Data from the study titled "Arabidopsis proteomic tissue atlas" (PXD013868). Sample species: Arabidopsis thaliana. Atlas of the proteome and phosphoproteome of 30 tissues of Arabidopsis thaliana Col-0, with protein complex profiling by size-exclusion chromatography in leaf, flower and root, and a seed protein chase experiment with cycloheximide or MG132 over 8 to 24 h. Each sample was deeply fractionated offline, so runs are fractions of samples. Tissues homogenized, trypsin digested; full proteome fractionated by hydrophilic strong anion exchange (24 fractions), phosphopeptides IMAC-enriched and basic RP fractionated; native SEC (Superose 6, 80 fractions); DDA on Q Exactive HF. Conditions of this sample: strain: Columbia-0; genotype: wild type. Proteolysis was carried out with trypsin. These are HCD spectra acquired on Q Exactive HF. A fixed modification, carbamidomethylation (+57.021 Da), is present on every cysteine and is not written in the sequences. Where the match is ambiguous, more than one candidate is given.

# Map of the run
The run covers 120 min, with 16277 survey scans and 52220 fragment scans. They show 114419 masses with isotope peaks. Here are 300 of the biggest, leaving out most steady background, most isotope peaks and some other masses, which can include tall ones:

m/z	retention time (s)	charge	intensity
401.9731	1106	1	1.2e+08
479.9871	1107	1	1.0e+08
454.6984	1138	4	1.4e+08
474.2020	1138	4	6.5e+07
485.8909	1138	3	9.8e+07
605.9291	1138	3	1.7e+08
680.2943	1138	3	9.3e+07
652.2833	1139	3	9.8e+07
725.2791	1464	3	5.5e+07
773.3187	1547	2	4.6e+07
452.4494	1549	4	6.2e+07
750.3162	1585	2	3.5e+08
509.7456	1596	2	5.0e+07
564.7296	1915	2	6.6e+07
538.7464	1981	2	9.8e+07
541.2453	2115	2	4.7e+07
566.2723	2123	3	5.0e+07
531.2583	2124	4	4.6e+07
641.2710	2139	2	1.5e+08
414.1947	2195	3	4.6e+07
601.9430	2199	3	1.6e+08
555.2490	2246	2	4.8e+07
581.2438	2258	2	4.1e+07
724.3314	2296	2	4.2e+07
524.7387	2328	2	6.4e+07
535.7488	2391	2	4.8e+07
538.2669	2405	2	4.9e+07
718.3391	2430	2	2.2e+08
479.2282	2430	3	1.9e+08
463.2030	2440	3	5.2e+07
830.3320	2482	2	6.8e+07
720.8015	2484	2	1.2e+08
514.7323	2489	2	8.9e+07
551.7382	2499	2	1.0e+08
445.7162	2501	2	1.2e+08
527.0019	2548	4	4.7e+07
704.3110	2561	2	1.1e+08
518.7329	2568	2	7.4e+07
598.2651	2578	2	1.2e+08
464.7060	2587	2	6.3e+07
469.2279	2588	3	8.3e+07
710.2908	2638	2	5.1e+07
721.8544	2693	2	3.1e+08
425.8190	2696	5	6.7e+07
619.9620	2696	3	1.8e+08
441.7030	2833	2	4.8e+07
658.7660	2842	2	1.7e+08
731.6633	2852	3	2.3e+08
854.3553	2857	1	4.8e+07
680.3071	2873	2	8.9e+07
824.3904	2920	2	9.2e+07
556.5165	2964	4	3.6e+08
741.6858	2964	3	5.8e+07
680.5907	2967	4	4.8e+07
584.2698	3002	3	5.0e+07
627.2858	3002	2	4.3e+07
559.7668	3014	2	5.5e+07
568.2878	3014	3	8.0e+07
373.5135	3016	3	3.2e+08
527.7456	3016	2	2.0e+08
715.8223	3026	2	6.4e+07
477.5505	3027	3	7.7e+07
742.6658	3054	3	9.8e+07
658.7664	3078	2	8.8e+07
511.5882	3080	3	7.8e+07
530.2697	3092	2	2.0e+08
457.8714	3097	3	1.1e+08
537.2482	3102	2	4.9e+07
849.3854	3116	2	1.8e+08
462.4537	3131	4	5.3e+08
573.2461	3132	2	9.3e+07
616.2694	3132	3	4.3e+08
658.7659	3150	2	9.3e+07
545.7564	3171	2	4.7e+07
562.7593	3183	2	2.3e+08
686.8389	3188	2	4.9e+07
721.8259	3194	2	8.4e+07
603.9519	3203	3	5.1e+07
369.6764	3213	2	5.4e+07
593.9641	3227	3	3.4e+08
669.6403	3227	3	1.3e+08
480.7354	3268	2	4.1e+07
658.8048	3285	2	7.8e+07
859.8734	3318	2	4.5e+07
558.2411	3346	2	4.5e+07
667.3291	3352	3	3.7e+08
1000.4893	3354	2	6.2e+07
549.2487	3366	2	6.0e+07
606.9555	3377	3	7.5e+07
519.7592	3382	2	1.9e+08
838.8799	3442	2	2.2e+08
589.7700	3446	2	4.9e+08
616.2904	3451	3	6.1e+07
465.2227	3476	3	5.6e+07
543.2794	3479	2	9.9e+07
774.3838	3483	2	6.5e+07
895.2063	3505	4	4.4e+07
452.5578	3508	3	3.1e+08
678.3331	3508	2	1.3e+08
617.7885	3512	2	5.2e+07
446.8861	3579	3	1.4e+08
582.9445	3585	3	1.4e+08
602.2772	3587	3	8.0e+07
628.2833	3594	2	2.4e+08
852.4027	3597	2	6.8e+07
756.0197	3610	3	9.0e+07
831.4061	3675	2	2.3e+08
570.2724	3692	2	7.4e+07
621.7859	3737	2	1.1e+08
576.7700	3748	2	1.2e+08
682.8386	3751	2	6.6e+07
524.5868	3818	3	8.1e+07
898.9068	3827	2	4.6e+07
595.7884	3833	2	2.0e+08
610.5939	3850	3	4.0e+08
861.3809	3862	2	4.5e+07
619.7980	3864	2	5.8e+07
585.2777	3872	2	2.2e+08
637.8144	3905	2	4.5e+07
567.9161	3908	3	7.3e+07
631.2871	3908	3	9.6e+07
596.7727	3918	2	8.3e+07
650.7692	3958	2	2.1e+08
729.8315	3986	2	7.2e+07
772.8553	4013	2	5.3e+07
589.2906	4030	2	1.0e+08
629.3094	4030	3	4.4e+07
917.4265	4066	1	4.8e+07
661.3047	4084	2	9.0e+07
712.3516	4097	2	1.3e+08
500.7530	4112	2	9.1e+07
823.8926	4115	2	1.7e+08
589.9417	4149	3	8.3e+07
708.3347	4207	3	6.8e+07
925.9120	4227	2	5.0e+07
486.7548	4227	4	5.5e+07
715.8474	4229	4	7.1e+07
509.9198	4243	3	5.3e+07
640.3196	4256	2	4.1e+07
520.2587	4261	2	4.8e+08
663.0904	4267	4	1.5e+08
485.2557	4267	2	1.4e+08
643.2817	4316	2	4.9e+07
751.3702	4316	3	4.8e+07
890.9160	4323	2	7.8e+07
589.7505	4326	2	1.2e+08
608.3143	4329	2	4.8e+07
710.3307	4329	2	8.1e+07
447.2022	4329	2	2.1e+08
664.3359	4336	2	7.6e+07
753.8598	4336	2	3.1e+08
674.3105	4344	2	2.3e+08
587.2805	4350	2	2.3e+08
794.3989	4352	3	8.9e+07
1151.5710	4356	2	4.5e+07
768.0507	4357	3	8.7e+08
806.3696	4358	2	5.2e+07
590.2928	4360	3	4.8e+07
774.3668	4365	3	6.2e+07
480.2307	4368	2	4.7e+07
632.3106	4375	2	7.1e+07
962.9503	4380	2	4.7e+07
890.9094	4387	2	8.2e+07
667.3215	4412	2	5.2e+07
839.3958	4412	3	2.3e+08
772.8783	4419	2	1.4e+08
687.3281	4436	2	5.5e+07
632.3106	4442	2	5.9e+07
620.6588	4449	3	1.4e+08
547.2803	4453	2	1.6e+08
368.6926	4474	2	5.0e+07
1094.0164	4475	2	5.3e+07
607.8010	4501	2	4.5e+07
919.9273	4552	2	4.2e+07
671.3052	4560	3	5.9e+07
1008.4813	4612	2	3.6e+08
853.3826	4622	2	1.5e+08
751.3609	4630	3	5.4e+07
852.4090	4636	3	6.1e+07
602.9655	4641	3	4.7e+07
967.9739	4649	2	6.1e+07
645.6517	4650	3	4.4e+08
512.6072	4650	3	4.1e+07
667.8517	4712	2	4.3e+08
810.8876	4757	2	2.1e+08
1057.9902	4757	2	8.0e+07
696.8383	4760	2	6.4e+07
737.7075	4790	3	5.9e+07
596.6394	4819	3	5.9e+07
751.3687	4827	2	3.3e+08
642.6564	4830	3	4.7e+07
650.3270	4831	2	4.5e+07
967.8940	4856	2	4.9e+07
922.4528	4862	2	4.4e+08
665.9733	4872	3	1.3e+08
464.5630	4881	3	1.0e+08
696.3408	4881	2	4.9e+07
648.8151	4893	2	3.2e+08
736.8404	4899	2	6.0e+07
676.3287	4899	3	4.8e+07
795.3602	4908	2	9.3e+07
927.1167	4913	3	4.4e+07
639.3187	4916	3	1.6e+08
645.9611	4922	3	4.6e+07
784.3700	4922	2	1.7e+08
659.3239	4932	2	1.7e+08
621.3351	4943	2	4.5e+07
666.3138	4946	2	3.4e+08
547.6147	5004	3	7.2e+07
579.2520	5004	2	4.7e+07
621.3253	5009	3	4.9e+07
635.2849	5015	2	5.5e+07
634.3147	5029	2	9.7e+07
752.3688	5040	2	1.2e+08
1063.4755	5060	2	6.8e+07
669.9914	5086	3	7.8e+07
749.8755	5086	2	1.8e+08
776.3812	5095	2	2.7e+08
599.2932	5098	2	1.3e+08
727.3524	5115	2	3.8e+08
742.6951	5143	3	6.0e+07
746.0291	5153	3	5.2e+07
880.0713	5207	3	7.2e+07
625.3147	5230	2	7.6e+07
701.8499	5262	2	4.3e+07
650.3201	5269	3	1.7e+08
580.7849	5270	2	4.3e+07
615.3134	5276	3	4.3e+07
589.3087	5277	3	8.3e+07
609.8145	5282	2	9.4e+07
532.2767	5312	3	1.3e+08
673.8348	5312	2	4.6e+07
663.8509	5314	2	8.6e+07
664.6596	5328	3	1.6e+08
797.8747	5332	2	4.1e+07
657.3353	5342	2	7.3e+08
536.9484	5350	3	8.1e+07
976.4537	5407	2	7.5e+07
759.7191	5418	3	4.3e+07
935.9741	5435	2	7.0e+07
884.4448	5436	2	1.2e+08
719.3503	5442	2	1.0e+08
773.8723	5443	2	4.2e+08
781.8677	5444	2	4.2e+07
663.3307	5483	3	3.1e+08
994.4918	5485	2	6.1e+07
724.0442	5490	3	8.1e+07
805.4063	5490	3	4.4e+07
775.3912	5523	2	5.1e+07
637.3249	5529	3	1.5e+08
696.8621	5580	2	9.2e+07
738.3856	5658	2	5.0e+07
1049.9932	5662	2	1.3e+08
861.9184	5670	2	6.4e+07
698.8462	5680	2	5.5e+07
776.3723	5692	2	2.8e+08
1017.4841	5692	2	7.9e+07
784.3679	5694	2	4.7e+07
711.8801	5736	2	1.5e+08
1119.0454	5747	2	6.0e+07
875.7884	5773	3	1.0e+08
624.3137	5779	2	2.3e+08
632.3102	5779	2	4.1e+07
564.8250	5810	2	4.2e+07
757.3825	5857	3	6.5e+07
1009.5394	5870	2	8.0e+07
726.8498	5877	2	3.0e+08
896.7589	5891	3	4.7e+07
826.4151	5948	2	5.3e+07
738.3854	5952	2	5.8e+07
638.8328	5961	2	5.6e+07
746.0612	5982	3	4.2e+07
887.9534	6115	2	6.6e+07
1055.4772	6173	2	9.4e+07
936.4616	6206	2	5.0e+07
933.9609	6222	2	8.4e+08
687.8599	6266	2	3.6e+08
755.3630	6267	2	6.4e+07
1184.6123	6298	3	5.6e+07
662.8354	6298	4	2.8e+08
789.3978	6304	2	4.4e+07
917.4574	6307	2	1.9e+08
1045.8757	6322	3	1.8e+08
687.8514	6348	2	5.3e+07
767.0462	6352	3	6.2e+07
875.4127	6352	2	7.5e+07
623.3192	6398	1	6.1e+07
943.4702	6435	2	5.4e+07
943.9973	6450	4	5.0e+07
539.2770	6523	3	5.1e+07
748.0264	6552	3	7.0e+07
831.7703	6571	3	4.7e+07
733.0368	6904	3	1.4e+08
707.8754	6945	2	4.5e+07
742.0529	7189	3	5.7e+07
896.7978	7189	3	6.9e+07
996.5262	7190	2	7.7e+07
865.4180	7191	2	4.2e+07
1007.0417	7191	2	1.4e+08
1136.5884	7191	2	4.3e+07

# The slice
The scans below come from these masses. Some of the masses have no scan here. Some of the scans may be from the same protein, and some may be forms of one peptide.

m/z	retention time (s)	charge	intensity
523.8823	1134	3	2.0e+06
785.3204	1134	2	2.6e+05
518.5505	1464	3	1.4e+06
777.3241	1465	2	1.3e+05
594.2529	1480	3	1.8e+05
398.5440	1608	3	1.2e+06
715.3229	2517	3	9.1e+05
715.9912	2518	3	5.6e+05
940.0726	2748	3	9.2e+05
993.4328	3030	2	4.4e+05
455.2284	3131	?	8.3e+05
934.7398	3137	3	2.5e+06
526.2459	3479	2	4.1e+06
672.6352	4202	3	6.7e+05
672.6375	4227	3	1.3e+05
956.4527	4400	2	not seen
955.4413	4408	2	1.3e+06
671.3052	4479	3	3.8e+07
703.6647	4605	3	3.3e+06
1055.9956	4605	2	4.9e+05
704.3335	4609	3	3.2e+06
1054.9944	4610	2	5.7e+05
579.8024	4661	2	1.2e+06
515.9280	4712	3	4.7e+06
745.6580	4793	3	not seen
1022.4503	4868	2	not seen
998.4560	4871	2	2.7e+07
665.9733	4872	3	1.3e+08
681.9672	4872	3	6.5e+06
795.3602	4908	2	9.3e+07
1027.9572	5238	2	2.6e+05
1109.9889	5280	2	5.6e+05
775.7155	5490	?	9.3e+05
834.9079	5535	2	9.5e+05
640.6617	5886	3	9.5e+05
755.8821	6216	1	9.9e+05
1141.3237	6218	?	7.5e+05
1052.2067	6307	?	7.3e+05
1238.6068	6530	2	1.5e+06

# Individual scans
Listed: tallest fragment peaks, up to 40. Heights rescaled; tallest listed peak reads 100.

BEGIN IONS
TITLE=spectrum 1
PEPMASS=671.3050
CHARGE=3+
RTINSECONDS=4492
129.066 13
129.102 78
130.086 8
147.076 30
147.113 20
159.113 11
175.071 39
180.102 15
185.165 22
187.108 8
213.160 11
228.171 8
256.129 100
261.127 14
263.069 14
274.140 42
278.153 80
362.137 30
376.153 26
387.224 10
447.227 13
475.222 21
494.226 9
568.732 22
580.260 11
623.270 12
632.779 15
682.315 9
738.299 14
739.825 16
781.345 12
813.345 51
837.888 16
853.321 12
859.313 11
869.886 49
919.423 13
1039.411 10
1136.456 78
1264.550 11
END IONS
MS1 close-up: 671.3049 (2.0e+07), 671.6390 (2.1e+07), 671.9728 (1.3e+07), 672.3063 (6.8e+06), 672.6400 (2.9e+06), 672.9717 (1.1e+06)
Marked peaks: 147.113 is y1 +K; 278.153 is y2 +M; 494.226 is y4 +TD; 623.270 is y5 +E; 738.299 is y6 +D; 853.321 is y7 +D; 1039.411 is y8 +W; 1136.456 is y9 +P; 568.732 is y9++; 1264.550 is y10 +K; 632.779 is y10++; 682.315 is y11++ +V; 739.825 is y12++ +D; 813.345 is y13++ +M(ox); 869.886 is y14++ +L; 580.260 is y14+++; 919.423 is y15++ +V; 175.071 is b2 +SS; 274.140 is b3 +V; 387.224 is b4 +L; 129.102 is y1-H2O; 130.086 is y1-NH3; 261.127 is y2-NH3; 376.153 is y3-NH3; 781.345 is y13-CH4SO++; 837.888 is y14-CH4SO++; 256.129 is b3-H2O; 147.076 is a2; 159.113 is int SV-CO; 185.165 is int VL-CO; 187.108 is int SV; 213.160 is int VL; 228.171 is int VK; 263.069 is int M(ox)D; 362.137 is int M(ox)DV; 447.227 is int SVLM(ox); 475.222 is int VLM(ox)D
Best hit: SSVLM(ox)DVKPWDDETDMK 0.99
Protein: Elongation factor 1-beta 2 (At5g19510, Q9SCX3)

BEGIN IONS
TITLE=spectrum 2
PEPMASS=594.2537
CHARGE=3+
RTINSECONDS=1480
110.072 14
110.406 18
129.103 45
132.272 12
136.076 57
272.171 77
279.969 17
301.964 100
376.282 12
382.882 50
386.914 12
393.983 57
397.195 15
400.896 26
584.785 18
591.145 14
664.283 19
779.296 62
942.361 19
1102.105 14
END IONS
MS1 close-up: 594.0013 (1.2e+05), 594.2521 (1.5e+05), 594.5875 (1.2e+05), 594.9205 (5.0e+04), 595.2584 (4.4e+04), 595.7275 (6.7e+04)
Marked peaks: 664.283 is y5; 779.296 is y6 +D; 942.361 is y7 +Y; 129.103 is y1-H2O; 110.072 is imm. H; 136.076 is imm. Y
Best hit: EEHKDLSYDDQCNK 0.60 or another sequence or form 0.40
Protein: Beta carbonic anhydrase 4 (BCA4, Q94CE4), if the peptide is right

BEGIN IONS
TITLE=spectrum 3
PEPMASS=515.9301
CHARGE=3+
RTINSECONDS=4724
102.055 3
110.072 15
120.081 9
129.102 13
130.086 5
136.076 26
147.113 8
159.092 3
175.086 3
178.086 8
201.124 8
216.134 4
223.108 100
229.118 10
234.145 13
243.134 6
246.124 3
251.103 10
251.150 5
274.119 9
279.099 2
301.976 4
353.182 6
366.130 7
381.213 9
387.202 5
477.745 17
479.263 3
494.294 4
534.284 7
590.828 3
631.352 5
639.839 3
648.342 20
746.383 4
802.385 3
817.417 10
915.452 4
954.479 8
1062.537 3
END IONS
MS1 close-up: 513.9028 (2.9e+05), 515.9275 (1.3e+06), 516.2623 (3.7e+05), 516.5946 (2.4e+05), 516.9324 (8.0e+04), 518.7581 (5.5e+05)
Marked peaks: 147.113 is y1 +K; 234.145 is y2 +S; 381.213 is y3 +F; 494.294 is y4 +L; 631.352 is y5 +H; 746.383 is y6 +D; 817.417 is y7 +A; 954.479 is y8 +H; 477.745 is y8++; 534.284 is y9++ +L; 590.828 is y10++ +L; 648.342 is y11++ +D; 251.103 is b2 +SY; 366.130 is b3 +D; 129.102 is y1-H2O; 130.086 is y1-NH3; 216.134 is y2-H2O; 223.108 is a2; 201.124 is int DL-CO; 229.118 is int DL; 251.150 is int LH; 279.099 is int YD; 479.263 is int DLLH; 110.072 is imm. H; 120.081 is imm. F; 136.076 is imm. Y
Best hit: SYDLLHADHLFSK 0.99
Protein: Probable methyltransferase PMT27 (At3g51070, Q9SD39) (or a close relative)

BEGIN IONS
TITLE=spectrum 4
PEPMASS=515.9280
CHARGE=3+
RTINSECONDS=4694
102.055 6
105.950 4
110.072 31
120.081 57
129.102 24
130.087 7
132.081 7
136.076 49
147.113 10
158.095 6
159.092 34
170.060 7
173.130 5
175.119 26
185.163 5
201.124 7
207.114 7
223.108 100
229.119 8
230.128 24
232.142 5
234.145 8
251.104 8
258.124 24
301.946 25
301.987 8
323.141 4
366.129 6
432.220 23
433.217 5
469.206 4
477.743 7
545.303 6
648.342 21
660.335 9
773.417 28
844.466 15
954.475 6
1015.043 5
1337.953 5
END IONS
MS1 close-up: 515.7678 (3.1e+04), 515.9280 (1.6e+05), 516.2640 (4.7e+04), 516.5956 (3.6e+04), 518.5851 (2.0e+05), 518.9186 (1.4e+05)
Same precursor as scan 3. Shared peaks include that scan's b2, b3, y1, y2, y8, y8++ and y11++.
Marked peaks: 147.113 is y1 +K; 234.145 is y2 +S; 954.475 is y8; 477.743 is y8++; 648.342 is y11++ +DLL; 251.104 is b2 +SY; 366.129 is b3 +D; 129.102 is y1-H2O; 130.087 is y1-NH3; 223.108 is a2; 201.124 is int DL-CO; 229.119 is int DL; 110.072 is imm. H; 120.081 is imm. F; 136.076 is imm. Y
Best hit: SYDLLHADHLFSK 0.90
Protein: Probable methyltransferase PMT27 (At3g51070, Q9SD39) (or a close relative)

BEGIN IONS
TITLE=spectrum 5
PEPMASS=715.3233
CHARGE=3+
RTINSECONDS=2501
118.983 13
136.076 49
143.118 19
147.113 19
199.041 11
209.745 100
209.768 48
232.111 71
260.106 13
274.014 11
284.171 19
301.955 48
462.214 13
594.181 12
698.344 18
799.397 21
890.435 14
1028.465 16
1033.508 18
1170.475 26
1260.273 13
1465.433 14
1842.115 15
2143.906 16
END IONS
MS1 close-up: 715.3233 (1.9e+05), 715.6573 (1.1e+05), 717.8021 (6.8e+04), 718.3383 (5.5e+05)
Marked peaks: 147.113 is y1 +K; 284.171 is y2 +H; 698.344 is y6; 799.397 is y7 +T; 1033.508 is y9 +AY; 136.076 is imm. Y
Best hit: HGESEGNLDTAAYTTTPDHK 0.90
Protein: Phosphoglycerate mutase-like protein AT74 (At3g05170, Q9MAA2)

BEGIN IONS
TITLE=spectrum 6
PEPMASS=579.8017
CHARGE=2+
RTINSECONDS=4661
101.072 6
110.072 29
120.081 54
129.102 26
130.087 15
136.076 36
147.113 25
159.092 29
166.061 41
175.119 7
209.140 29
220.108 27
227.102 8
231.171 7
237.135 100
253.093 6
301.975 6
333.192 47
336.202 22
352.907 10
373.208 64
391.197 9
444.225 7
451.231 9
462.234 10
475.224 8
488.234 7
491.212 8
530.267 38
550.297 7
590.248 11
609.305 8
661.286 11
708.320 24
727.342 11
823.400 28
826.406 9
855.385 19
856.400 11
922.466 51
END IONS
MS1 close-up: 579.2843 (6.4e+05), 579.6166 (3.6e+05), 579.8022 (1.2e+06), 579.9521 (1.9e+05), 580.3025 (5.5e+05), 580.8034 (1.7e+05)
Marked peaks: 147.113 is y1 +K; 333.192 is y2 +W; 462.234 is y3 +E; 609.305 is y4 +F; 823.400 is y6 +DV; 922.466 is y7 +V; 530.267 is y8++ +H; 237.135 is b2 +VH; 336.202 is b3 +V; 451.231 is b4 +D; 550.297 is b5 +V; 826.406 is b7 +FE; 129.102 is y1-H2O; 130.087 is y1-NH3; 444.225 is y3-H2O; 209.140 is a2; 491.212 is int DVFE; 110.072 is imm. H; 120.081 is imm. F; 159.092 is imm. W
Best hit: VHVDVFEWK 0.99
Protein: C2H2-type domain-containing protein (AN1_LOCUS26643, A0A654GEP5)
Probable second peptide in the scan: YKNYLAQFGYDPEK (3+), giving 373.208 is y3; 488.234 is y4; 708.320 is y6; 855.385 is y7

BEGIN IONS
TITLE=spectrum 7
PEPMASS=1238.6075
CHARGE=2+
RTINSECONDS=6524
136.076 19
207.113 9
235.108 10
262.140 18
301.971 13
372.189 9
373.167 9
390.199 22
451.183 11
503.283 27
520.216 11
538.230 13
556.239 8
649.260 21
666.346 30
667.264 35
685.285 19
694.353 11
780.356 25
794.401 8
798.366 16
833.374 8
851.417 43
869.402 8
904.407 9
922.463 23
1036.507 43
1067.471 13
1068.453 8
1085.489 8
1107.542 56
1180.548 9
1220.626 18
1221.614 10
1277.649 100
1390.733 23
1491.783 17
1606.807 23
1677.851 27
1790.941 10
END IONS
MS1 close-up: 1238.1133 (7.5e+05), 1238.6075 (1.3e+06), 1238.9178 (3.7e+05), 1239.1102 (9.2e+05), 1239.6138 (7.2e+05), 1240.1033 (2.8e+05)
Marked peaks: 262.140 is y2 +DK; 390.199 is y3 +Q; 503.283 is y4 +L; 666.346 is y5 +Y; 794.401 is y6 +Q; 922.463 is y8 +AG; 1036.507 is y9 +N; 1107.542 is y10 +A; 1220.626 is y11 +L; 1277.649 is y12 +G; 1390.733 is y13 +I; 1491.783 is y14 +T; 1606.807 is y15 +D; 1677.851 is y16 +A; 1790.941 is y17 +I; 235.108 is b2 +SF; 556.239 is b5 +YGT; 685.285 is b6 +E; 798.366 is b7 +I; 869.402 is b8 +A; 372.189 is y3-H2O; 538.230 is b5-H2O; 780.356 is b7-H2O; 1067.471 is b10-H2O; 1180.548 is b11-H2O; 207.113 is a2; 451.183 is int YGTE; 136.076 is imm. Y
Best hit: SFYGTEIADTIGLANAGQYLQDK with an M+1 precursor 0.99
Protein: Metal transporter Nramp4 (NRAMP4, Q9FN18)

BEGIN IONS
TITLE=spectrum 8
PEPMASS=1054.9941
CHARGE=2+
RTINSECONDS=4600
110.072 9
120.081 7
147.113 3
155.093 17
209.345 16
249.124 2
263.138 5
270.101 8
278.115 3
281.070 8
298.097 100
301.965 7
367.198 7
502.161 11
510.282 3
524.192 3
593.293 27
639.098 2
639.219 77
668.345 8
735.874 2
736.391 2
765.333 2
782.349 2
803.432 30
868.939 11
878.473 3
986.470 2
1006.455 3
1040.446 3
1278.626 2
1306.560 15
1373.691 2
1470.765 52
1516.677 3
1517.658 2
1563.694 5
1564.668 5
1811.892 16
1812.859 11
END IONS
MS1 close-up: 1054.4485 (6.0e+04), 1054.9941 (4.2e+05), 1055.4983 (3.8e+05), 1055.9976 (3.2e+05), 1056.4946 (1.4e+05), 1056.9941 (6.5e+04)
Marked peaks: 147.113 is y1 +K; 367.198 is y3 +GY; 593.293 is y5 +PE; 803.432 is y7 +PL; 1470.765 is y13; 1811.892 is y16 +PED; 986.470 is y17++ +C; 298.097 is b2 +HC; 524.192 is b4 +PE; 639.219 is b5 +D; 1306.560 is b11; 1516.677 is b13 +PL; 270.101 is a2; 502.161 is int CPED; 668.345 is int PPTCLV; 110.072 is imm. H
Best hit: HCPEDPPTCLVPLPEGYK 0.99
Protein: Probable methyltransferase PMT27 (At3g51070, Q9SD39)

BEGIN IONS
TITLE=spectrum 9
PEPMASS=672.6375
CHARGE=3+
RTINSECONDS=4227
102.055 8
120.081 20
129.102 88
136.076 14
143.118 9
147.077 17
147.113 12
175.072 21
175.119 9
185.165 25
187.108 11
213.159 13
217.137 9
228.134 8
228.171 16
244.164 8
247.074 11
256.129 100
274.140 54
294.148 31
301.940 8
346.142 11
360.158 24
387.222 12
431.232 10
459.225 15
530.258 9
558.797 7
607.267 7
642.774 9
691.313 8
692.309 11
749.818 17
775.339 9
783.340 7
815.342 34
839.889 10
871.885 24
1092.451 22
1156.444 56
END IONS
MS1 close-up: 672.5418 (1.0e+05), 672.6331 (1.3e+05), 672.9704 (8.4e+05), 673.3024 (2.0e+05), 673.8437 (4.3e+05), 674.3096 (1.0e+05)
Relative to scan 1, the neutral mass is about 4.00 Da heavier. Shared peaks include scan 1's b2, b3, b4 and y1. Shifted by that mass, divided by the ion's charge: that scan's y13++ to 815.342, y14++ to 871.885.
Marked peaks: 147.113 is y1 +K; 294.148 is y2 +M(ox); 1156.444 is y9; 642.774 is y10++ +K; 692.309 is y11++ +V; 749.818 is y12++ +D; 815.342 is y13++ +M; 871.885 is y14++ +L; 175.072 is b2 +SS; 274.140 is b3 +V; 387.222 is b4 +L; 129.102 is y1-H2O; 1092.451 is y9-CH4SO; 783.340 is y13-CH4SO++; 839.889 is y14-CH4SO++; 256.129 is b3-H2O; 147.077 is a2; 185.165 is int VL-CO; 187.108 is int SV; 213.159 is int VL; 228.171 is int VK; 247.074 is int MD; 346.142 is int MDV; 360.158 is int LMD; 431.232 is int SVLM; 459.225 is int VLMD; 102.055 is imm. E
Best hit: SSVLMDVKPW(kyn)DDETDM(ox)K 0.80 or another sequence or form 0.20
Protein: Elongation factor 1-beta 2 (At5g19510, Q9SCX3), if the peptide is right

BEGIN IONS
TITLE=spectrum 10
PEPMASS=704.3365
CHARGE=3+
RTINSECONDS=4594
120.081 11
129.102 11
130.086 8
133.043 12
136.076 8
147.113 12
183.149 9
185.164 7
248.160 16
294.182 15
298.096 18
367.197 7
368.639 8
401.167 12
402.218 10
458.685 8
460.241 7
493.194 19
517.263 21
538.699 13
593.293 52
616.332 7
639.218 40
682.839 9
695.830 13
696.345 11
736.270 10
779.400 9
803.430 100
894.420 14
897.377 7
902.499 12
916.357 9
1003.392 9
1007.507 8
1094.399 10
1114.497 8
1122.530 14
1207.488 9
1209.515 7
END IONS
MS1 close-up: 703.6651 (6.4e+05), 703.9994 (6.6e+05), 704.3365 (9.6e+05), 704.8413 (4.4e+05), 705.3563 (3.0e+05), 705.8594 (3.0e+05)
Marked peaks: 147.113 is y1 +K; 367.197 is y3 +GY; 593.293 is y5 +PE; 803.430 is y7 +PL; 402.218 is y7++; 902.499 is y8 +V; 298.096 is b2 +HC; 639.218 is b5 +PED; 736.270 is b6 +P; 368.639 is b6++; 1094.399 is b9 +PTC; 1207.488 is b10 +L; 129.102 is y1-H2O; 130.086 is y1-NH3; 916.357 is b8-H2O; 458.685 is b8-H2O++; 538.699 is b9-H2O++; 133.043 is imm. C(cam); 136.076 is imm. Y
Best hit: HCPEDPPTCLVPLPEGYK with an M+2 precursor 0.99
Protein: Probable methyltransferase PMT27 (At3g51070, Q9SD39)

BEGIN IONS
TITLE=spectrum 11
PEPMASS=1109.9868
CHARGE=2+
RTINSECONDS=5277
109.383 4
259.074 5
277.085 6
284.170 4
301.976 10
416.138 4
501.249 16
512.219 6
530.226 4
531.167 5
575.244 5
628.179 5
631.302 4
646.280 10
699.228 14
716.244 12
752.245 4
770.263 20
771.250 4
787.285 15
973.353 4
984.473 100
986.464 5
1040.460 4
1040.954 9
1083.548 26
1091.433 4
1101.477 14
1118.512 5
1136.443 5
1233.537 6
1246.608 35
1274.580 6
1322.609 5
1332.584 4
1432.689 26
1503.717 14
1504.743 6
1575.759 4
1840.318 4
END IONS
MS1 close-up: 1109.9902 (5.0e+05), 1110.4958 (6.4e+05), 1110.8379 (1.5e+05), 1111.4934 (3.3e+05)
Marked peaks: 284.170 is y2 +HK; 575.244 is y4 +CM; 646.280 is y5 +A; 984.473 is y8 +PLQ; 1083.548 is y9 +V; 1246.608 is y10 +Y; 1432.689 is y11 +W; 1503.717 is y12 +A; 531.167 is b5; 716.244 is b7 +NA; 787.285 is b8 +A; 973.353 is b9 +W; 1136.443 is b10 +Y; 628.179 is b6-NH3; 699.228 is b7-NH3; 770.263 is b8-NH3; 1101.477 is precursor-NH3++; 416.138 is int NDDA
Best hit: N(deam)NDDANAAWYVPLQACMHK 0.50 or NN(deam)DDANAAWYVPLQACMHK 0.45
Protein: Probable methyltransferase PMT27 (At3g51070, Q9SD39)

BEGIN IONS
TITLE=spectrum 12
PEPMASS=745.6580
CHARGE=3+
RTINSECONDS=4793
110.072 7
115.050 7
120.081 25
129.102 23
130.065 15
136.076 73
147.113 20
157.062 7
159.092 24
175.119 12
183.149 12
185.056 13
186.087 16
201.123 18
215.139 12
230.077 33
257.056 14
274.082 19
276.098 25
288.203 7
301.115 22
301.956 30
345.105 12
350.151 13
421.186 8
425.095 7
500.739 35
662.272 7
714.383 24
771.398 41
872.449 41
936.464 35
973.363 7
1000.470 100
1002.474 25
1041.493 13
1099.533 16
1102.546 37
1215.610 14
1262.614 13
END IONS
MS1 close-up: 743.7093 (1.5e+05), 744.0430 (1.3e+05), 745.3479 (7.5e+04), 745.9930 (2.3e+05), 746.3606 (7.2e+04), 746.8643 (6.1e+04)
Marked peaks: 147.113 is y1 +K; 662.272 is y5; 1000.470 is y8 +PLQ; 500.739 is y8++; 1099.533 is y9 +V; 230.077 is b2 +NN(deam); 345.105 is b3 +D; 973.363 is b9; 129.102 is y1-H2O; 301.115 is int DAN; 421.186 is int AWY; 110.072 is imm. H; 136.076 is imm. Y; 159.092 is imm. W
Best hit: NN(deam)DDANAAWYVPLQACM(ox)HK 0.60 or N(deam)NDDANAAWYVPLQACM(ox)HK 0.30
Protein: Probable methyltransferase PMT27 (At3g51070, Q9SD39)

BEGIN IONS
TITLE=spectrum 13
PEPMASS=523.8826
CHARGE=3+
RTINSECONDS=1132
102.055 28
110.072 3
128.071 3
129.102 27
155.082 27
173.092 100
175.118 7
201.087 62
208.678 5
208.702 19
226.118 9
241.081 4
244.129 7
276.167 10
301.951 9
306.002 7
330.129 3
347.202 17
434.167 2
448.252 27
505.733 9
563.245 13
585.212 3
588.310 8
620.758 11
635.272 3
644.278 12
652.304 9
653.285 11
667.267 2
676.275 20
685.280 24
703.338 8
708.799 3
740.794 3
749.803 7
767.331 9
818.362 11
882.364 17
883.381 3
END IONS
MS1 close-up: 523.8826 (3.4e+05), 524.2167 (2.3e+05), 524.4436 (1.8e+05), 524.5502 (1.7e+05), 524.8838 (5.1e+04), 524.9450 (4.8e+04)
Marked peaks: 175.118 is y1 +R; 276.167 is y2 +T; 347.202 is y3 +A; 448.252 is y4 +T; 652.304 is y6 +GM(ox); 767.331 is y7 +D; 882.364 is y8 +D; 505.733 is y9++ +K; 563.245 is y10++ +D; 620.758 is y11++ +D; 685.280 is y12++ +E; 749.803 is y13++ +E; 201.087 is b2 +AE; 330.129 is b3 +E; 588.310 is y6-CH4SO; 635.272 is y6-NH3; 703.338 is y7-CH4SO; 818.362 is y8-CH4SO; 676.275 is y12-H2O++; 740.794 is y13-H2O++; 173.092 is a2; 244.129 is int DK; 102.055 is imm. E
Best hit: AEEDDKDDGM(ox)TATR 0.99
Protein: Nudix hydrolase 15, mitochondrial (NUDT15, Q8GYB1)

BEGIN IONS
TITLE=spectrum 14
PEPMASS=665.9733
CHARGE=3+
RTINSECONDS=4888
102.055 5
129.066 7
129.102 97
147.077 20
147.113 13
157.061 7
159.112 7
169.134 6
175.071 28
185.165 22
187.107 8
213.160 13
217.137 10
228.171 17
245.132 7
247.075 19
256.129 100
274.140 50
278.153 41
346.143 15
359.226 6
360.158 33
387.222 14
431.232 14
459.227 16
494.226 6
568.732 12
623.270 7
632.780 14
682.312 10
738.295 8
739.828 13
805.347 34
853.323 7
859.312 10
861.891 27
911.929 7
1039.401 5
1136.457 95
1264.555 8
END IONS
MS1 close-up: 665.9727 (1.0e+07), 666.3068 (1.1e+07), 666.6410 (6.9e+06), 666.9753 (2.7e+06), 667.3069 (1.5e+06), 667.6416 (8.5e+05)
Relative to scan 1, this peptide measures about 16.00 Da lighter. Recurring here: that scan's y7, y8, y9, y9++, y10, y10++, y11++ and y12++. Shifted by that mass, divided by the ion's charge: scan 1's y13++ to 805.347, y14++ to 861.891.
Marked peaks: 147.113 is y1 +K; 278.153 is y2 +M; 494.226 is y4 +TD; 623.270 is y5 +E; 738.295 is y6 +D; 853.323 is y7 +D; 1039.401 is y8 +W; 1136.457 is y9 +P; 568.732 is y9++; 1264.555 is y10 +K; 632.780 is y10++; 682.312 is y11++ +V; 739.828 is y12++ +D; 805.347 is y13++ +M; 861.891 is y14++ +L; 175.071 is b2 +SS; 274.140 is b3 +V; 387.222 is b4 +L; 129.102 is y1-H2O; 157.061 is b2-H2O; 256.129 is b3-H2O; 147.077 is a2; 359.226 is a4; 159.112 is int SV-CO; 185.165 is int VL-CO; 187.107 is int SV; 213.160 is int VL; 217.137 is int LM-CO; 228.171 is int VK; 245.132 is int LM; 247.075 is int MD; 346.143 is int MDV; 360.158 is int LMD; 431.232 is int SVLM; 459.227 is int VLMD; 102.055 is imm. E
Best hit: SSVLMDVKPWDDETDMK 0.99
Protein: Elongation factor 1-beta 2 (At5g19510, Q9SCX3)

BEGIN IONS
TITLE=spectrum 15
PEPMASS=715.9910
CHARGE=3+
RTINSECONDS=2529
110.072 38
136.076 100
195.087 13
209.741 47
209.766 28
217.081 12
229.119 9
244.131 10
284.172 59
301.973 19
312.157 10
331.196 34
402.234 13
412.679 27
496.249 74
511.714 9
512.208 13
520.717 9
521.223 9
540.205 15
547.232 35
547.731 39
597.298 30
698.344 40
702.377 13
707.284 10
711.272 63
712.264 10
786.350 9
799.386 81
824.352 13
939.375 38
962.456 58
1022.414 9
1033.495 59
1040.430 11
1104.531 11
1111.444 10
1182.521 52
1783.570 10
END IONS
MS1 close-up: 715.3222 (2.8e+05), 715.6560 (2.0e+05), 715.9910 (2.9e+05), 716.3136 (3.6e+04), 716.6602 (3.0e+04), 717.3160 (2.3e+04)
Marked peaks: 284.172 is y2 +HK; 496.249 is y4 +PD; 597.298 is y5 +T; 698.344 is y6 +T; 799.386 is y7 +T; 962.456 is y8 +Y; 1033.495 is y9 +A; 1104.531 is y10 +A; 195.087 is b2 +HG; 540.205 is b5 +ESE; 711.272 is b7 +GN; 824.352 is b8 +L; 412.679 is b8++; 939.375 is b9 +D; 1040.430 is b10 +T; 520.717 is b10++; 1022.414 is b10-H2O; 511.714 is b10-H2O++; 512.208 is b10-NH3++; 547.232 is b11-H2O++; 547.731 is b11-NH3++; 217.081 is int ES; 229.119 is int LD; 244.131 is int TAA; 110.072 is imm. H; 136.076 is imm. Y; 521.223 is b10++ 13C
Best hit: HGESEGNLDTAAYTTTPDHK with an M+2 precursor 0.99
Protein: Phosphoglycerate mutase-like protein AT74 (At3g05170, Q9MAA2)

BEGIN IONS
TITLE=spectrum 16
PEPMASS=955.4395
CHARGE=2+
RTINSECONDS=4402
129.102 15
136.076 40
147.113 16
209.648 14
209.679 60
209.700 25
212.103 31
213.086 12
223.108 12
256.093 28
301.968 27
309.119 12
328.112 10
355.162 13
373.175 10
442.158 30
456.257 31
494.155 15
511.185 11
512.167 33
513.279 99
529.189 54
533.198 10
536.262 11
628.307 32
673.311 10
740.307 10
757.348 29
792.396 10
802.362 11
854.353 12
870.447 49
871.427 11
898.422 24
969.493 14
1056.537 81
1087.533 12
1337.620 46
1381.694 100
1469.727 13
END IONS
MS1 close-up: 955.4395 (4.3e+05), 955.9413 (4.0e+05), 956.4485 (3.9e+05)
Marked peaks: 456.257 is y4; 513.279 is y5 +G; 628.307 is y6 +D; 757.348 is y7 +E; 969.493 is y9 +VL; 1056.537 is y10 +S; 1381.694 is y13 +PDI; 898.422 is y17++; 212.103 is b2 +NP; 442.158 is b4 +DD; 529.189 is b5 +S; 854.353 is b8 +PDI; 309.119 is b3-H2O; 512.167 is b5-NH3; 213.086 is int PD; 328.112 is int PDD
Best hit: NPDDSPDISVLEDGPPSR 0.99
Protein: hypothetical protein (AT9943_LOCUS10352, A0A7G2EN30)

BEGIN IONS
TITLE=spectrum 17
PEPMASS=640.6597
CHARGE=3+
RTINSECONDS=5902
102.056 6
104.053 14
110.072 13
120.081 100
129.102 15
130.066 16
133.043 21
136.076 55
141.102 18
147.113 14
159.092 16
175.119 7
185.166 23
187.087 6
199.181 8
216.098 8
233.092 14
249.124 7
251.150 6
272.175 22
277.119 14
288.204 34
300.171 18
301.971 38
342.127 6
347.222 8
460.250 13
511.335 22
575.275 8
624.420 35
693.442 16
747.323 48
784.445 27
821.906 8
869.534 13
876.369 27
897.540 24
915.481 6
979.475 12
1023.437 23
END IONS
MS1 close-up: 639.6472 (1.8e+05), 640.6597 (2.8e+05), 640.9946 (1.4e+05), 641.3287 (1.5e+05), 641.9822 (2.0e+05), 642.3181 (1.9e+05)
Marked peaks: 175.119 is y1 +R; 288.204 is y2 +L; 460.250 is y4 +GD; 575.275 is y5 +D; 747.323 is y7 +GD; 876.369 is y8 +E; 1023.437 is y9 +F; 511.335 is b5; 624.420 is b6 +I; 784.445 is b7 +C; 897.540 is b8 +L; 869.534 is a8; 249.124 is int FE-CO; 277.119 is int FE; 102.056 is imm. E; 120.081 is imm. F; 133.043 is imm. C(cam)
Best hit: RAAVLICLFEGDDGDLR 0.99
Protein: Nudix hydrolase 15, mitochondrial (NUDT15, Q8GYB1)

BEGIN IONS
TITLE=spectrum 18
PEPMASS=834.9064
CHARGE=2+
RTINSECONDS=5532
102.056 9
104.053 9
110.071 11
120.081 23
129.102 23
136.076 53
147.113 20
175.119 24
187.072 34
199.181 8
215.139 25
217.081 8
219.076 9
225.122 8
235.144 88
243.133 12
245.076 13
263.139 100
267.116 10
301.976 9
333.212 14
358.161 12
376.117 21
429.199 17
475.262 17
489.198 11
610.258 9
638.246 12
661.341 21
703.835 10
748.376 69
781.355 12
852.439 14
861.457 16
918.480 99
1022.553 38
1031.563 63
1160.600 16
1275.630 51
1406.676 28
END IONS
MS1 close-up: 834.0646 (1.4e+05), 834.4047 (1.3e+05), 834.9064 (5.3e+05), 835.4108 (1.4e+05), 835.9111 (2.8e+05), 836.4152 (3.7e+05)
Marked peaks: 175.119 is y1 +R; 475.262 is y4 +SNV; 661.341 is y5 +W; 748.376 is y6 +S; 861.457 is y7 +I; 918.480 is y8 +G; 1031.563 is y9 +I; 1160.600 is y10 +E; 1275.630 is y11 +N(deam); 1406.676 is y12 +M; 703.835 is y12++; 263.139 is b2 +VY; 638.246 is b5 +MN(deam)E; 235.144 is a2; 610.258 is a5; 215.139 is int EI-CO; 217.081 is int N(deam)E-CO; 225.122 is int EI-H2O; 243.133 is int EI; 245.076 is int N(deam)E; 358.161 is int N(deam)EI; 376.117 is int MN(deam)E; 489.198 is int MN(deam)EI; 102.056 is imm. E; 104.053 is imm. M; 136.076 is imm. Y
Best hit: VYMN(deam)EIGISWSNVR 0.99
Protein: Probable methyltransferase PMT27 (At3g51070, Q9SD39)

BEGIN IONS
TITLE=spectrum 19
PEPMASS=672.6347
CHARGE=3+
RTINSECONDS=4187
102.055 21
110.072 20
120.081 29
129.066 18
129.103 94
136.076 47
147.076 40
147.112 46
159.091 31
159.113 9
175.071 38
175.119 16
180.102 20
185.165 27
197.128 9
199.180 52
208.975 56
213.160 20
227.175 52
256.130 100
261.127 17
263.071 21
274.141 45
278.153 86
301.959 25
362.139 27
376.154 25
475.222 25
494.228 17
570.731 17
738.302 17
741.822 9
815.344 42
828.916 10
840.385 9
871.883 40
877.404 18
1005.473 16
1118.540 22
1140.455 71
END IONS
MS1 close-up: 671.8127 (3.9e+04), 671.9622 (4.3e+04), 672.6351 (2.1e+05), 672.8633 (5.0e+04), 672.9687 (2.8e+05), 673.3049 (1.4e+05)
Against scan 1, the neutral mass is about 3.99 Da heavier. Shared peaks include that scan's b2, b3, y1, y2, y4 and y6. Moved by the same mass, divided by the ion's charge: scan 1's y9 to 1140.455, y9++ to 570.731, y12++ to 741.822, y13++ to 815.344, y14++ to 871.883.
Marked peaks: 147.112 is y1 +K; 278.153 is y2 +M; 494.228 is y4 +TD; 738.302 is y6 +DE; 1140.455 is y9 +PW(kyn)D; 570.731 is y9++; 741.822 is y12++ +DVK; 815.344 is y13++ +M(ox); 871.883 is y14++ +L; 175.071 is b2 +SS; 274.141 is b3 +V; 129.103 is y1-H2O; 261.127 is y2-NH3; 376.154 is y3-NH3; 256.130 is b3-H2O; 147.076 is a2; 185.165 is int VL-CO; 213.160 is int VL; 263.071 is int M(ox)D; 362.139 is int M(ox)DV; 475.222 is int VLM(ox)D; 102.055 is imm. E; 159.091 is imm. W
Best hit: SSVLM(ox)DVKPW(kyn)DDETDMK 0.85 or another sequence or form 0.15
Protein: Elongation factor 1-beta 2 (At5g19510, Q9SCX3)

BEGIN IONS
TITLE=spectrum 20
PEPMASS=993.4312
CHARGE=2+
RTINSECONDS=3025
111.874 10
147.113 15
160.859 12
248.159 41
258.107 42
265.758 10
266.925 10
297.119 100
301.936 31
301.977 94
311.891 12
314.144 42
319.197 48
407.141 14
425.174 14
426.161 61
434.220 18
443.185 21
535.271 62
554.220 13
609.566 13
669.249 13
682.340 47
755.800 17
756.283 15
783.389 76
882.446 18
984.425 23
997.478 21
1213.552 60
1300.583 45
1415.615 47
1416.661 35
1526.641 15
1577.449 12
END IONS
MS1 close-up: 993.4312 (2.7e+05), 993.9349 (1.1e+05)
Marked peaks: 147.113 is y1 +K; 248.159 is y2 +T; 319.197 is y3 +A; 434.220 is y4 +D; 535.271 is y5 +T; 682.340 is y6 +F; 783.389 is y7 +T; 882.446 is y8 +V; 997.478 is y9 +D; 1213.552 is y11 +N(deam)T; 1300.583 is y12 +S; 1415.615 is y13 +D; 314.144 is b3 +QGQ; 443.185 is b4 +E; 1526.641 is y14-NH3; 297.119 is b3-NH3; 425.174 is b4-H2O; 426.161 is b4-NH3; 554.220 is b5-NH3; 669.249 is b6-NH3; 756.283 is b7-NH3; 984.425 is precursor-H2O++; 258.107 is int QE
Best hit: QGQEQDSN(deam)TDVTFTDATK 0.95
Protein: Probable methyltransferase PMT27 (At3g51070, Q9SD39)

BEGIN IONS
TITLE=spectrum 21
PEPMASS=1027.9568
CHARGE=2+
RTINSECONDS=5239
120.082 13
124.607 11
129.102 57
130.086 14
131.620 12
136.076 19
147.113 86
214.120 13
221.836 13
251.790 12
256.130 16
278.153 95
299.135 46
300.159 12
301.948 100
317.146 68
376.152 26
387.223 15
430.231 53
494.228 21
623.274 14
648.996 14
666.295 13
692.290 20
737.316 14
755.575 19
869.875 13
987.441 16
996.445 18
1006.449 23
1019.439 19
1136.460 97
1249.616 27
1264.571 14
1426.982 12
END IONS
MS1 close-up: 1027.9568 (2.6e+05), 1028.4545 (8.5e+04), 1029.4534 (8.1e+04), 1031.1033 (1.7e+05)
Compared with scan 1, this peptide measures about 43.01 Da heavier. Shared peaks include scan 1's y1, y2, y4, y5 and y9. Moved by the same mass: that scan's b3 to 317.146, b4 to 430.231.
Marked peaks: 147.113 is y1 +K; 278.153 is y2 +M; 494.228 is y4 +TD; 623.274 is y5 +E; 1136.460 is y9; 317.146 is b3 +(carb)-SSV; 430.231 is b4 +L; 692.290 is b6 +M(ox)D; 129.102 is y1-H2O; 130.086 is y1-NH3; 376.152 is y3-NH3; 299.135 is b3-H2O; 1019.439 is precursor-NH3++
Best hit: (carb)-SSVLM(ox)DVKPWDDETDMK 0.90
Protein: Elongation factor 1-beta 2 (At5g19510, Q9SCX3)

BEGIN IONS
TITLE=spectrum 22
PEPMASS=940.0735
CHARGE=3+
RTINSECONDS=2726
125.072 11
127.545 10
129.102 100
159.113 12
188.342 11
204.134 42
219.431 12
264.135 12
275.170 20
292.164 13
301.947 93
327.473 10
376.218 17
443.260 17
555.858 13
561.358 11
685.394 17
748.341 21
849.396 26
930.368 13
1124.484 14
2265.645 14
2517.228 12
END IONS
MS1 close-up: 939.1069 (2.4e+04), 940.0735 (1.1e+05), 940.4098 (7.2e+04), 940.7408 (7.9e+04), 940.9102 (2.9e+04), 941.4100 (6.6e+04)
Marked peaks: 204.134 is y2 +GK; 275.170 is y3 +A; 376.218 is y4 +T; 748.341 is y7 +DQE; 849.396 is y8 +T; 1124.484 is y10 +M(ox)Q; 129.102 is y1-H2O; 264.135 is a2; 292.164 is int PPP
Best hit: QYKPPPSSSFDDSEEM(ox)QTDQETAGK 0.90
Protein: Nudix hydrolase 15, mitochondrial (NUDT15, Q8GYB1)

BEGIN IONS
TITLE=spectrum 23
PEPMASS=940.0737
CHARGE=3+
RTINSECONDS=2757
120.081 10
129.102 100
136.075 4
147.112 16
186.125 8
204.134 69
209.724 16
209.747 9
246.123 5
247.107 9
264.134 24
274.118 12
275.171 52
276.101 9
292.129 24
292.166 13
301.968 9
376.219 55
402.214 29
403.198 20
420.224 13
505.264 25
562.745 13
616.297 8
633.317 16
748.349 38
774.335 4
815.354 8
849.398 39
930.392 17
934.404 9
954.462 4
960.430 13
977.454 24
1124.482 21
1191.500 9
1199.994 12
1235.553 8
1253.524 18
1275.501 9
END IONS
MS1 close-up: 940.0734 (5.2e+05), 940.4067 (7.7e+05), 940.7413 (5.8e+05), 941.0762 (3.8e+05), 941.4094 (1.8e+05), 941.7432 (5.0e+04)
Same precursor as scan 22. The peaks in common include scan 22's y2, y3, y4, y7, y8 and y10.
Marked peaks: 147.112 is y1 +K; 204.134 is y2 +G; 275.171 is y3 +A; 376.219 is y4 +T; 505.264 is y5 +E; 633.317 is y6 +Q; 748.349 is y7 +D; 849.398 is y8 +T; 977.454 is y9 +Q; 1124.482 is y10 +M(ox); 562.745 is y10++; 1253.524 is y11 +E; 1199.994 is y22++; 292.129 is b2 +QY; 420.224 is b3 +K; 129.102 is y1-H2O; 186.125 is y2-H2O; 616.297 is y6-NH3; 960.430 is y9-NH3; 274.118 is b2-H2O; 402.214 is b3-H2O; 403.198 is b3-NH3; 954.462 is b9-H2O; 774.335 is b14-H2O++; 264.134 is a2; 934.404 is precursor-NH3+++; 276.101 is int M(ox)Q; 292.166 is int YK; 120.081 is imm. F; 136.075 is imm. Y
Best hit: QYKPPPSSSFDDSEEM(ox)QTDQETAGK 0.99
Protein: Nudix hydrolase 15, mitochondrial (NUDT15, Q8GYB1)

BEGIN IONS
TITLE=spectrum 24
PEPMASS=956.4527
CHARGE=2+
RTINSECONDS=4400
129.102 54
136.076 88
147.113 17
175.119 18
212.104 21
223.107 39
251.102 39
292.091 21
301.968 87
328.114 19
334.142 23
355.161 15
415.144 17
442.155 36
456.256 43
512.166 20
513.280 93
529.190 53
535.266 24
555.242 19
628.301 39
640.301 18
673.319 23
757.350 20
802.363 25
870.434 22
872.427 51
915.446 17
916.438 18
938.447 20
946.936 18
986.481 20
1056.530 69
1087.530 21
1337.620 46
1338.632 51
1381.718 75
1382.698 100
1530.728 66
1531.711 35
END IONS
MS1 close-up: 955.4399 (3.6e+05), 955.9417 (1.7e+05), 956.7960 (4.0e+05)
Marked peaks: 175.119 is y1 +R; 456.256 is y4 +PPS; 513.280 is y5 +G; 628.301 is y6 +D; 757.350 is y7 +E; 870.434 is y8 +L; 1056.530 is y10 +SV; 1381.718 is y13 +PDI; 212.104 is b2 +NP; 442.155 is b4 +DD; 529.190 is b5 +S; 512.166 is b5-NH3; 946.936 is precursor-NH3++; 328.114 is int PDD; 415.144 is int PDDS
Best hit: NPDDSPDISVLEDGPPSR with an M+2 precursor 0.99
Protein: hypothetical protein (AT9943_LOCUS10352, A0A7G2EN30)

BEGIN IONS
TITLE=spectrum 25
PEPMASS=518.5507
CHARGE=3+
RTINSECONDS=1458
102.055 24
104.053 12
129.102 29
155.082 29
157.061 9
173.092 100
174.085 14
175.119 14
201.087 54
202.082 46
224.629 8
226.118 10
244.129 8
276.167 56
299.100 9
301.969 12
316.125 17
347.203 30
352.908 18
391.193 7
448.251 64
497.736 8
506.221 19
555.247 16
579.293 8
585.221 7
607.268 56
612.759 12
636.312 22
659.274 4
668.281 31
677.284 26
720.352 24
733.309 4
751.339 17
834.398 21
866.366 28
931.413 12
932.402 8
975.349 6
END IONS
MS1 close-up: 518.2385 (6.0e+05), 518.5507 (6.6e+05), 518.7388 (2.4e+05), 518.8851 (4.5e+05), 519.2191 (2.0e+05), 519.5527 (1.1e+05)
Relative to scan 13, the neutral mass is about 16.00 Da lighter. Shared peaks include that scan's b2, y1, y2, y3 and y4. Shifted by that mass, divided by the ion's charge: that scan's y6 to 636.312, y7 to 751.339, y8 to 866.366, y9++ to 497.736, y10++ to 555.247.
Marked peaks: 175.119 is y1 +R; 276.167 is y2 +T; 347.203 is y3 +A; 448.251 is y4 +T; 224.629 is y4++; 579.293 is y5 +M; 636.312 is y6 +G; 751.339 is y7 +D; 866.366 is y8 +D; 497.736 is y9++ +K; 555.247 is y10++ +D; 612.759 is y11++ +D; 677.284 is y12++ +E; 201.087 is b2 +AE; 975.349 is b9; 668.281 is y12-H2O++; 173.092 is a2; 244.129 is int DK; 102.055 is imm. E; 104.053 is imm. M
Best hit: AEEDDKDDGMTATR 0.99
Protein: Nudix hydrolase 15, mitochondrial (NUDT15, Q8GYB1)

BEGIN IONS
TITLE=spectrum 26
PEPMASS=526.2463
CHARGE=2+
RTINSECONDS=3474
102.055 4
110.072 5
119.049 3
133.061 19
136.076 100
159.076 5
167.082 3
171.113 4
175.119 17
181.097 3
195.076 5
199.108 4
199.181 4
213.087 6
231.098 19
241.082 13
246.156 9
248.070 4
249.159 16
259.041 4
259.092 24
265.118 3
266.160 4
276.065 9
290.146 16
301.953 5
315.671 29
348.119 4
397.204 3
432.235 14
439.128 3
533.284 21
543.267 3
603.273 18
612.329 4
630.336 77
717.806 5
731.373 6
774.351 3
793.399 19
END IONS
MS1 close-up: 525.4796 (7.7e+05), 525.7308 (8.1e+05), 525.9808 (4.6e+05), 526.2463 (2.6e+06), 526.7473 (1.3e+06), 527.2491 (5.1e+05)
Marked peaks: 175.119 is y1 +R; 246.156 is y2 +A; 432.235 is y3 +W; 533.284 is y4 +T; 630.336 is y5 +P; 315.671 is y5++; 793.399 is y6 +Y; 397.204 is y6++; 259.092 is b2 +EE; 612.329 is y5-H2O; 241.082 is b2-H2O; 102.055 is a1; 231.098 is a2; 171.113 is int PT-CO; 181.097 is int PT-H2O; 199.108 is int PT; 136.076 is imm. Y
Best hit: EEYPTWAR 0.99
Protein: Metal transporter Nramp4 (NRAMP4, Q9FN18)

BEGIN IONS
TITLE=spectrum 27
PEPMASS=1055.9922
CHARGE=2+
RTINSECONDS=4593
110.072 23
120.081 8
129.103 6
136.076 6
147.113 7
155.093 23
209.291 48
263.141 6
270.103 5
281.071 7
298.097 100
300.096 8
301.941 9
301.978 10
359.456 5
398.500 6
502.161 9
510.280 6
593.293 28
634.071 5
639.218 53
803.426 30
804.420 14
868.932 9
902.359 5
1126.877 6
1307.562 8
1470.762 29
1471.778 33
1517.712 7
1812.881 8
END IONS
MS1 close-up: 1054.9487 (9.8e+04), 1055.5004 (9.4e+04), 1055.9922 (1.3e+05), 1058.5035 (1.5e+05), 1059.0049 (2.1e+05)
Marked peaks: 147.113 is y1 +K; 593.293 is y5; 803.426 is y7 +PL; 1470.762 is y13; 298.097 is b2 +HC; 639.218 is b5 +PED; 129.103 is y1-H2O; 270.103 is a2; 502.161 is int CPED; 110.072 is imm. H; 136.076 is imm. Y; 1471.778 is y13 13C
Best hit: HCPEDPPTCLVPLPEGYK with an M+2 precursor 0.90
Protein: Probable methyltransferase PMT27 (At3g51070, Q9SD39)

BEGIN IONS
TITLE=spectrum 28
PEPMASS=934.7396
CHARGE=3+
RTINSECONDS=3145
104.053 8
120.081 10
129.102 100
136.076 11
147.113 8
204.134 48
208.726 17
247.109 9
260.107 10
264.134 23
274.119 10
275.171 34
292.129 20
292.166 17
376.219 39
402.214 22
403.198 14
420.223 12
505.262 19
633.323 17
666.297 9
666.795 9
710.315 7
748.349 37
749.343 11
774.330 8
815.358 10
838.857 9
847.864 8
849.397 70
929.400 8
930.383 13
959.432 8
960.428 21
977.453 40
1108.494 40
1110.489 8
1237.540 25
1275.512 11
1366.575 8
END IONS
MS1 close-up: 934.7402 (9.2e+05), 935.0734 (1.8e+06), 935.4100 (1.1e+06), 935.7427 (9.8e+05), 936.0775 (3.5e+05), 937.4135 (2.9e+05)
Against scan 22, the neutral mass is about 16.00 Da lighter. Shared peaks include scan 22's y2, y3, y4, y7 and y8. Shifted by that mass: scan 22's y10 to 1108.494.
Marked peaks: 147.113 is y1 +K; 204.134 is y2 +G; 275.171 is y3 +A; 376.219 is y4 +T; 505.262 is y5 +E; 633.323 is y6 +Q; 748.349 is y7 +D; 849.397 is y8 +T; 977.453 is y9 +Q; 1108.494 is y10 +M; 1237.540 is y11 +E; 1366.575 is y12 +E; 292.129 is b2 +QY; 420.223 is b3 +K; 847.864 is b15++; 129.102 is y1-H2O; 960.428 is y9-NH3; 274.119 is b2-H2O; 402.214 is b3-H2O; 403.198 is b3-NH3; 666.297 is b12-H2O++; 666.795 is b12-NH3++; 710.315 is b13-NH3++; 774.330 is b14-H2O++; 838.857 is b15-H2O++; 264.134 is a2; 260.107 is int MQ; 292.166 is int YK; 104.053 is imm. M; 120.081 is imm. F; 136.076 is imm. Y
Best hit: QYKPPPSSSFDDSEEMQTDQETAGK 0.99
Protein: Nudix hydrolase 15, mitochondrial (NUDT15, Q8GYB1)

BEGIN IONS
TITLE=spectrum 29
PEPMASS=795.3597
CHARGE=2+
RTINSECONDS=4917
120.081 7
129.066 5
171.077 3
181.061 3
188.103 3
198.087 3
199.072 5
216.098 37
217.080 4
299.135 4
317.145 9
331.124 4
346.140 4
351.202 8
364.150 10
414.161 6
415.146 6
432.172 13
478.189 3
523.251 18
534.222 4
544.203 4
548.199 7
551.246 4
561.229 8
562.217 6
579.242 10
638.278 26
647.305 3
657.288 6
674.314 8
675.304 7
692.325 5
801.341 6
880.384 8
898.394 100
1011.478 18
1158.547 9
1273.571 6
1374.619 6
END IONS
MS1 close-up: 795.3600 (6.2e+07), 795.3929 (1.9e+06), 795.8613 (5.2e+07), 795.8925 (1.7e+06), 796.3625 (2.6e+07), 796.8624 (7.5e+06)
Marked peaks: -
Best hit: none found

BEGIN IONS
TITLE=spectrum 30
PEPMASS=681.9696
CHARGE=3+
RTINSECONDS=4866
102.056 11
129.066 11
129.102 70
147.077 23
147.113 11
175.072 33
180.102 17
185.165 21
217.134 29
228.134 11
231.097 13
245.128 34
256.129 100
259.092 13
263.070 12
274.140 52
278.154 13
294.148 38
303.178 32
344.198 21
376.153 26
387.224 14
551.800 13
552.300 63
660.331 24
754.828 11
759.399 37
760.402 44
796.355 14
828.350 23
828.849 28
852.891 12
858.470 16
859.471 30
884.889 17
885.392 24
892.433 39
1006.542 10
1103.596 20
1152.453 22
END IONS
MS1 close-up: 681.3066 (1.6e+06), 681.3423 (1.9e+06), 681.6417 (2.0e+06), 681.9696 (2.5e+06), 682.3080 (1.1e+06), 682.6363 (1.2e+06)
Marked peaks: 147.113 is y1 +K; 294.148 is y2 +M(ox); 1152.453 is y9; 175.072 is b2 +SS; 274.140 is b3 +V; 387.224 is b4 +L; 129.102 is y1-H2O; 256.129 is b3-H2O; 147.077 is a2; 102.056 is imm. E
Best hit: SSVLM(diox)DVKPWDDETDM(ox)K 0.25 or SSVLM(diox)DVKPW(ox)DDETDMK 0.05 or another sequence or form 0.70
Protein: Elongation factor 1-beta 2 (At5g19510, Q9SCX3), if the peptide is right

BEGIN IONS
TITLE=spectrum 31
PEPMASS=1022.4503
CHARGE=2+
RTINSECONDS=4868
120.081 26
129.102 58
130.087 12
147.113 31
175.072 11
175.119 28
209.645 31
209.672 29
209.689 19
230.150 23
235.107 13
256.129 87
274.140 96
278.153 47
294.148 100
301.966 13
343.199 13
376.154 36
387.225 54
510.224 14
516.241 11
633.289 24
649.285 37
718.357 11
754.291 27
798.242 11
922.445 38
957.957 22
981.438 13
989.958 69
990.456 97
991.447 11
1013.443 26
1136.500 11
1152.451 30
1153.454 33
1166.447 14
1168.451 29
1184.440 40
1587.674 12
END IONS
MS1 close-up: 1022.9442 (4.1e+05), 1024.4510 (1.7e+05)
Relative to scan 1, the neutral mass is about 31.99 Da heavier. The peaks in common include that scan's b2, b3, b4 and y1.
Marked peaks: 147.113 is y1 +K; 294.148 is y2 +M(ox); 510.224 is y4 +TD; 754.291 is y6 +DE; 1184.440 is y9 +PW(diox)D; 175.072 is b2 +SS; 274.140 is b3 +V; 387.225 is b4 +L; 633.289 is b6 +MD; 129.102 is y1-H2O; 130.087 is y1-NH3; 230.150 is y2-CH4SO; 256.129 is b3-H2O; 1013.443 is precursor-H2O++; 343.199 is int DVK
Best hit: SSVLMDVKPW(diox)DDETDM(ox)K 0.85 or another sequence or form 0.15
Protein: Elongation factor 1-beta 2 (At5g19510, Q9SCX3)

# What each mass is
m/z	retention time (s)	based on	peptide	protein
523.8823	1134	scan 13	AEEDDKDDGM(ox)TATR	NUDT15
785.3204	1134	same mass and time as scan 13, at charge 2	AEEDDKDDGM(ox)TATR	NUDT15
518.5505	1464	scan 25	AEEDDKDDGMTATR	NUDT15
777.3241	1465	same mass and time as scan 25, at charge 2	AEEDDKDDGMTATR	NUDT15
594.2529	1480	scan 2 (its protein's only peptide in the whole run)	EEHKDLSYDDQCNK (uncertain)	BCA4, if the peptide is right (rests on one peptide)
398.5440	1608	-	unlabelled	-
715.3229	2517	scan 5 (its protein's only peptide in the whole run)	HGESEGNLDTAAYTTTPDHK	At3g05170 (rests on one peptide)
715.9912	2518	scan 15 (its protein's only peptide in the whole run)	HGESEGNLDTAAYTTTPDHK with an M+2 precursor	At3g05170 (rests on one peptide)
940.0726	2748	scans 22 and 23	QYKPPPSSSFDDSEEM(ox)QTDQETAGK	NUDT15
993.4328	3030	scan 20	QGQEQDSN(deam)TDVTFTDATK	At3g51070
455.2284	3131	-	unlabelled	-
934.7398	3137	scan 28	QYKPPPSSSFDDSEEMQTDQETAGK	NUDT15
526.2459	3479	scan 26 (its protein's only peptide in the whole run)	EEYPTWAR	NRAMP4 (rests on one peptide)
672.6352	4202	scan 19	SSVLM(ox)DVKPW(kyn)DDETDMK	At5g19510
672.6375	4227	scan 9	SSVLMDVKPW(kyn)DDETDM(ox)K (uncertain)	At5g19510, if the peptide is right
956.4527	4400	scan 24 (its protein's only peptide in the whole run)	NPDDSPDISVLEDGPPSR with an M+2 precursor	hypothetical protein (A0A7G2EN30) (rests on one peptide)
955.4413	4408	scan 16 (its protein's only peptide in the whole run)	NPDDSPDISVLEDGPPSR	hypothetical protein (A0A7G2EN30) (rests on one peptide)
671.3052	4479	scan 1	SSVLM(ox)DVKPWDDETDMK	At5g19510
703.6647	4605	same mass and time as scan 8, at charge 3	HCPEDPPTCLVPLPEGYK	At3g51070
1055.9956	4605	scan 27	HCPEDPPTCLVPLPEGYK with an M+2 precursor	At3g51070
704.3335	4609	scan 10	HCPEDPPTCLVPLPEGYK with an M+2 precursor	At3g51070
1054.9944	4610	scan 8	HCPEDPPTCLVPLPEGYK	At3g51070
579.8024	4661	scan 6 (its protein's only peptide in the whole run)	VHVDVFEWK	C2H2-type domain-containing protein (A0A654GEP5) (rests on one peptide)
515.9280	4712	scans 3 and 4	SYDLLHADHLFSK	At3g51070 (or a close relative)
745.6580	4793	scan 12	NN(deam)DDANAAWYVPLQACM(ox)HK (site uncertain)	At3g51070
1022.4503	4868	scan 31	SSVLMDVKPW(diox)DDETDM(ox)K	At5g19510
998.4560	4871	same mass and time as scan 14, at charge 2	SSVLMDVKPWDDETDMK	At5g19510
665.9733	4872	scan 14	SSVLMDVKPWDDETDMK	At5g19510
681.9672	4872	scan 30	SSVLM(diox)DVKPWDDETDM(ox)K (only a guess)	At5g19510, if the peptide is right
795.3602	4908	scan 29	unlabelled	-
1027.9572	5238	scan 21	(carb)-SSVLM(ox)DVKPWDDETDMK	At5g19510
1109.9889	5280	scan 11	N(deam)NDDANAAWYVPLQACMHK (site uncertain)	At3g51070
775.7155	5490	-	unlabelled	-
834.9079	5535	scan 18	VYMN(deam)EIGISWSNVR	At3g51070
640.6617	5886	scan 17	RAAVLICLFEGDDGDLR	NUDT15
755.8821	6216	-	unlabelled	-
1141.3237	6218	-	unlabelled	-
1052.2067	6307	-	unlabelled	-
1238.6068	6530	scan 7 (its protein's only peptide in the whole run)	SFYGTEIADTIGLANAGQYLQDK with an M+1 precursor	NRAMP4 (rests on one peptide)

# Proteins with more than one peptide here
- Scans 3, 4, 8, 10, 11, 12, 18, 20 and 27: 5 peptides of Probable methyltransferase PMT27 (At3g51070, Q9SD39). These scans cover residues 202-219, 407-424, 663-681, 738-751 and 811-823 of its 895 residues. 1 of the peptides could also come from a close relative.
- Scans 7 and 26: 2 peptides of Metal transporter Nramp4 (NRAMP4, Q9FN18). These scans cover residues 121-128 and 300-322 of its 512 residues.
- Scans 13, 17, 22, 23, 25 and 28: 3 peptides of Nudix hydrolase 15, mitochondrial (NUDT15, Q8GYB1). These scans cover residues 52-76, 101-117 and 141-154 of its 285 residues.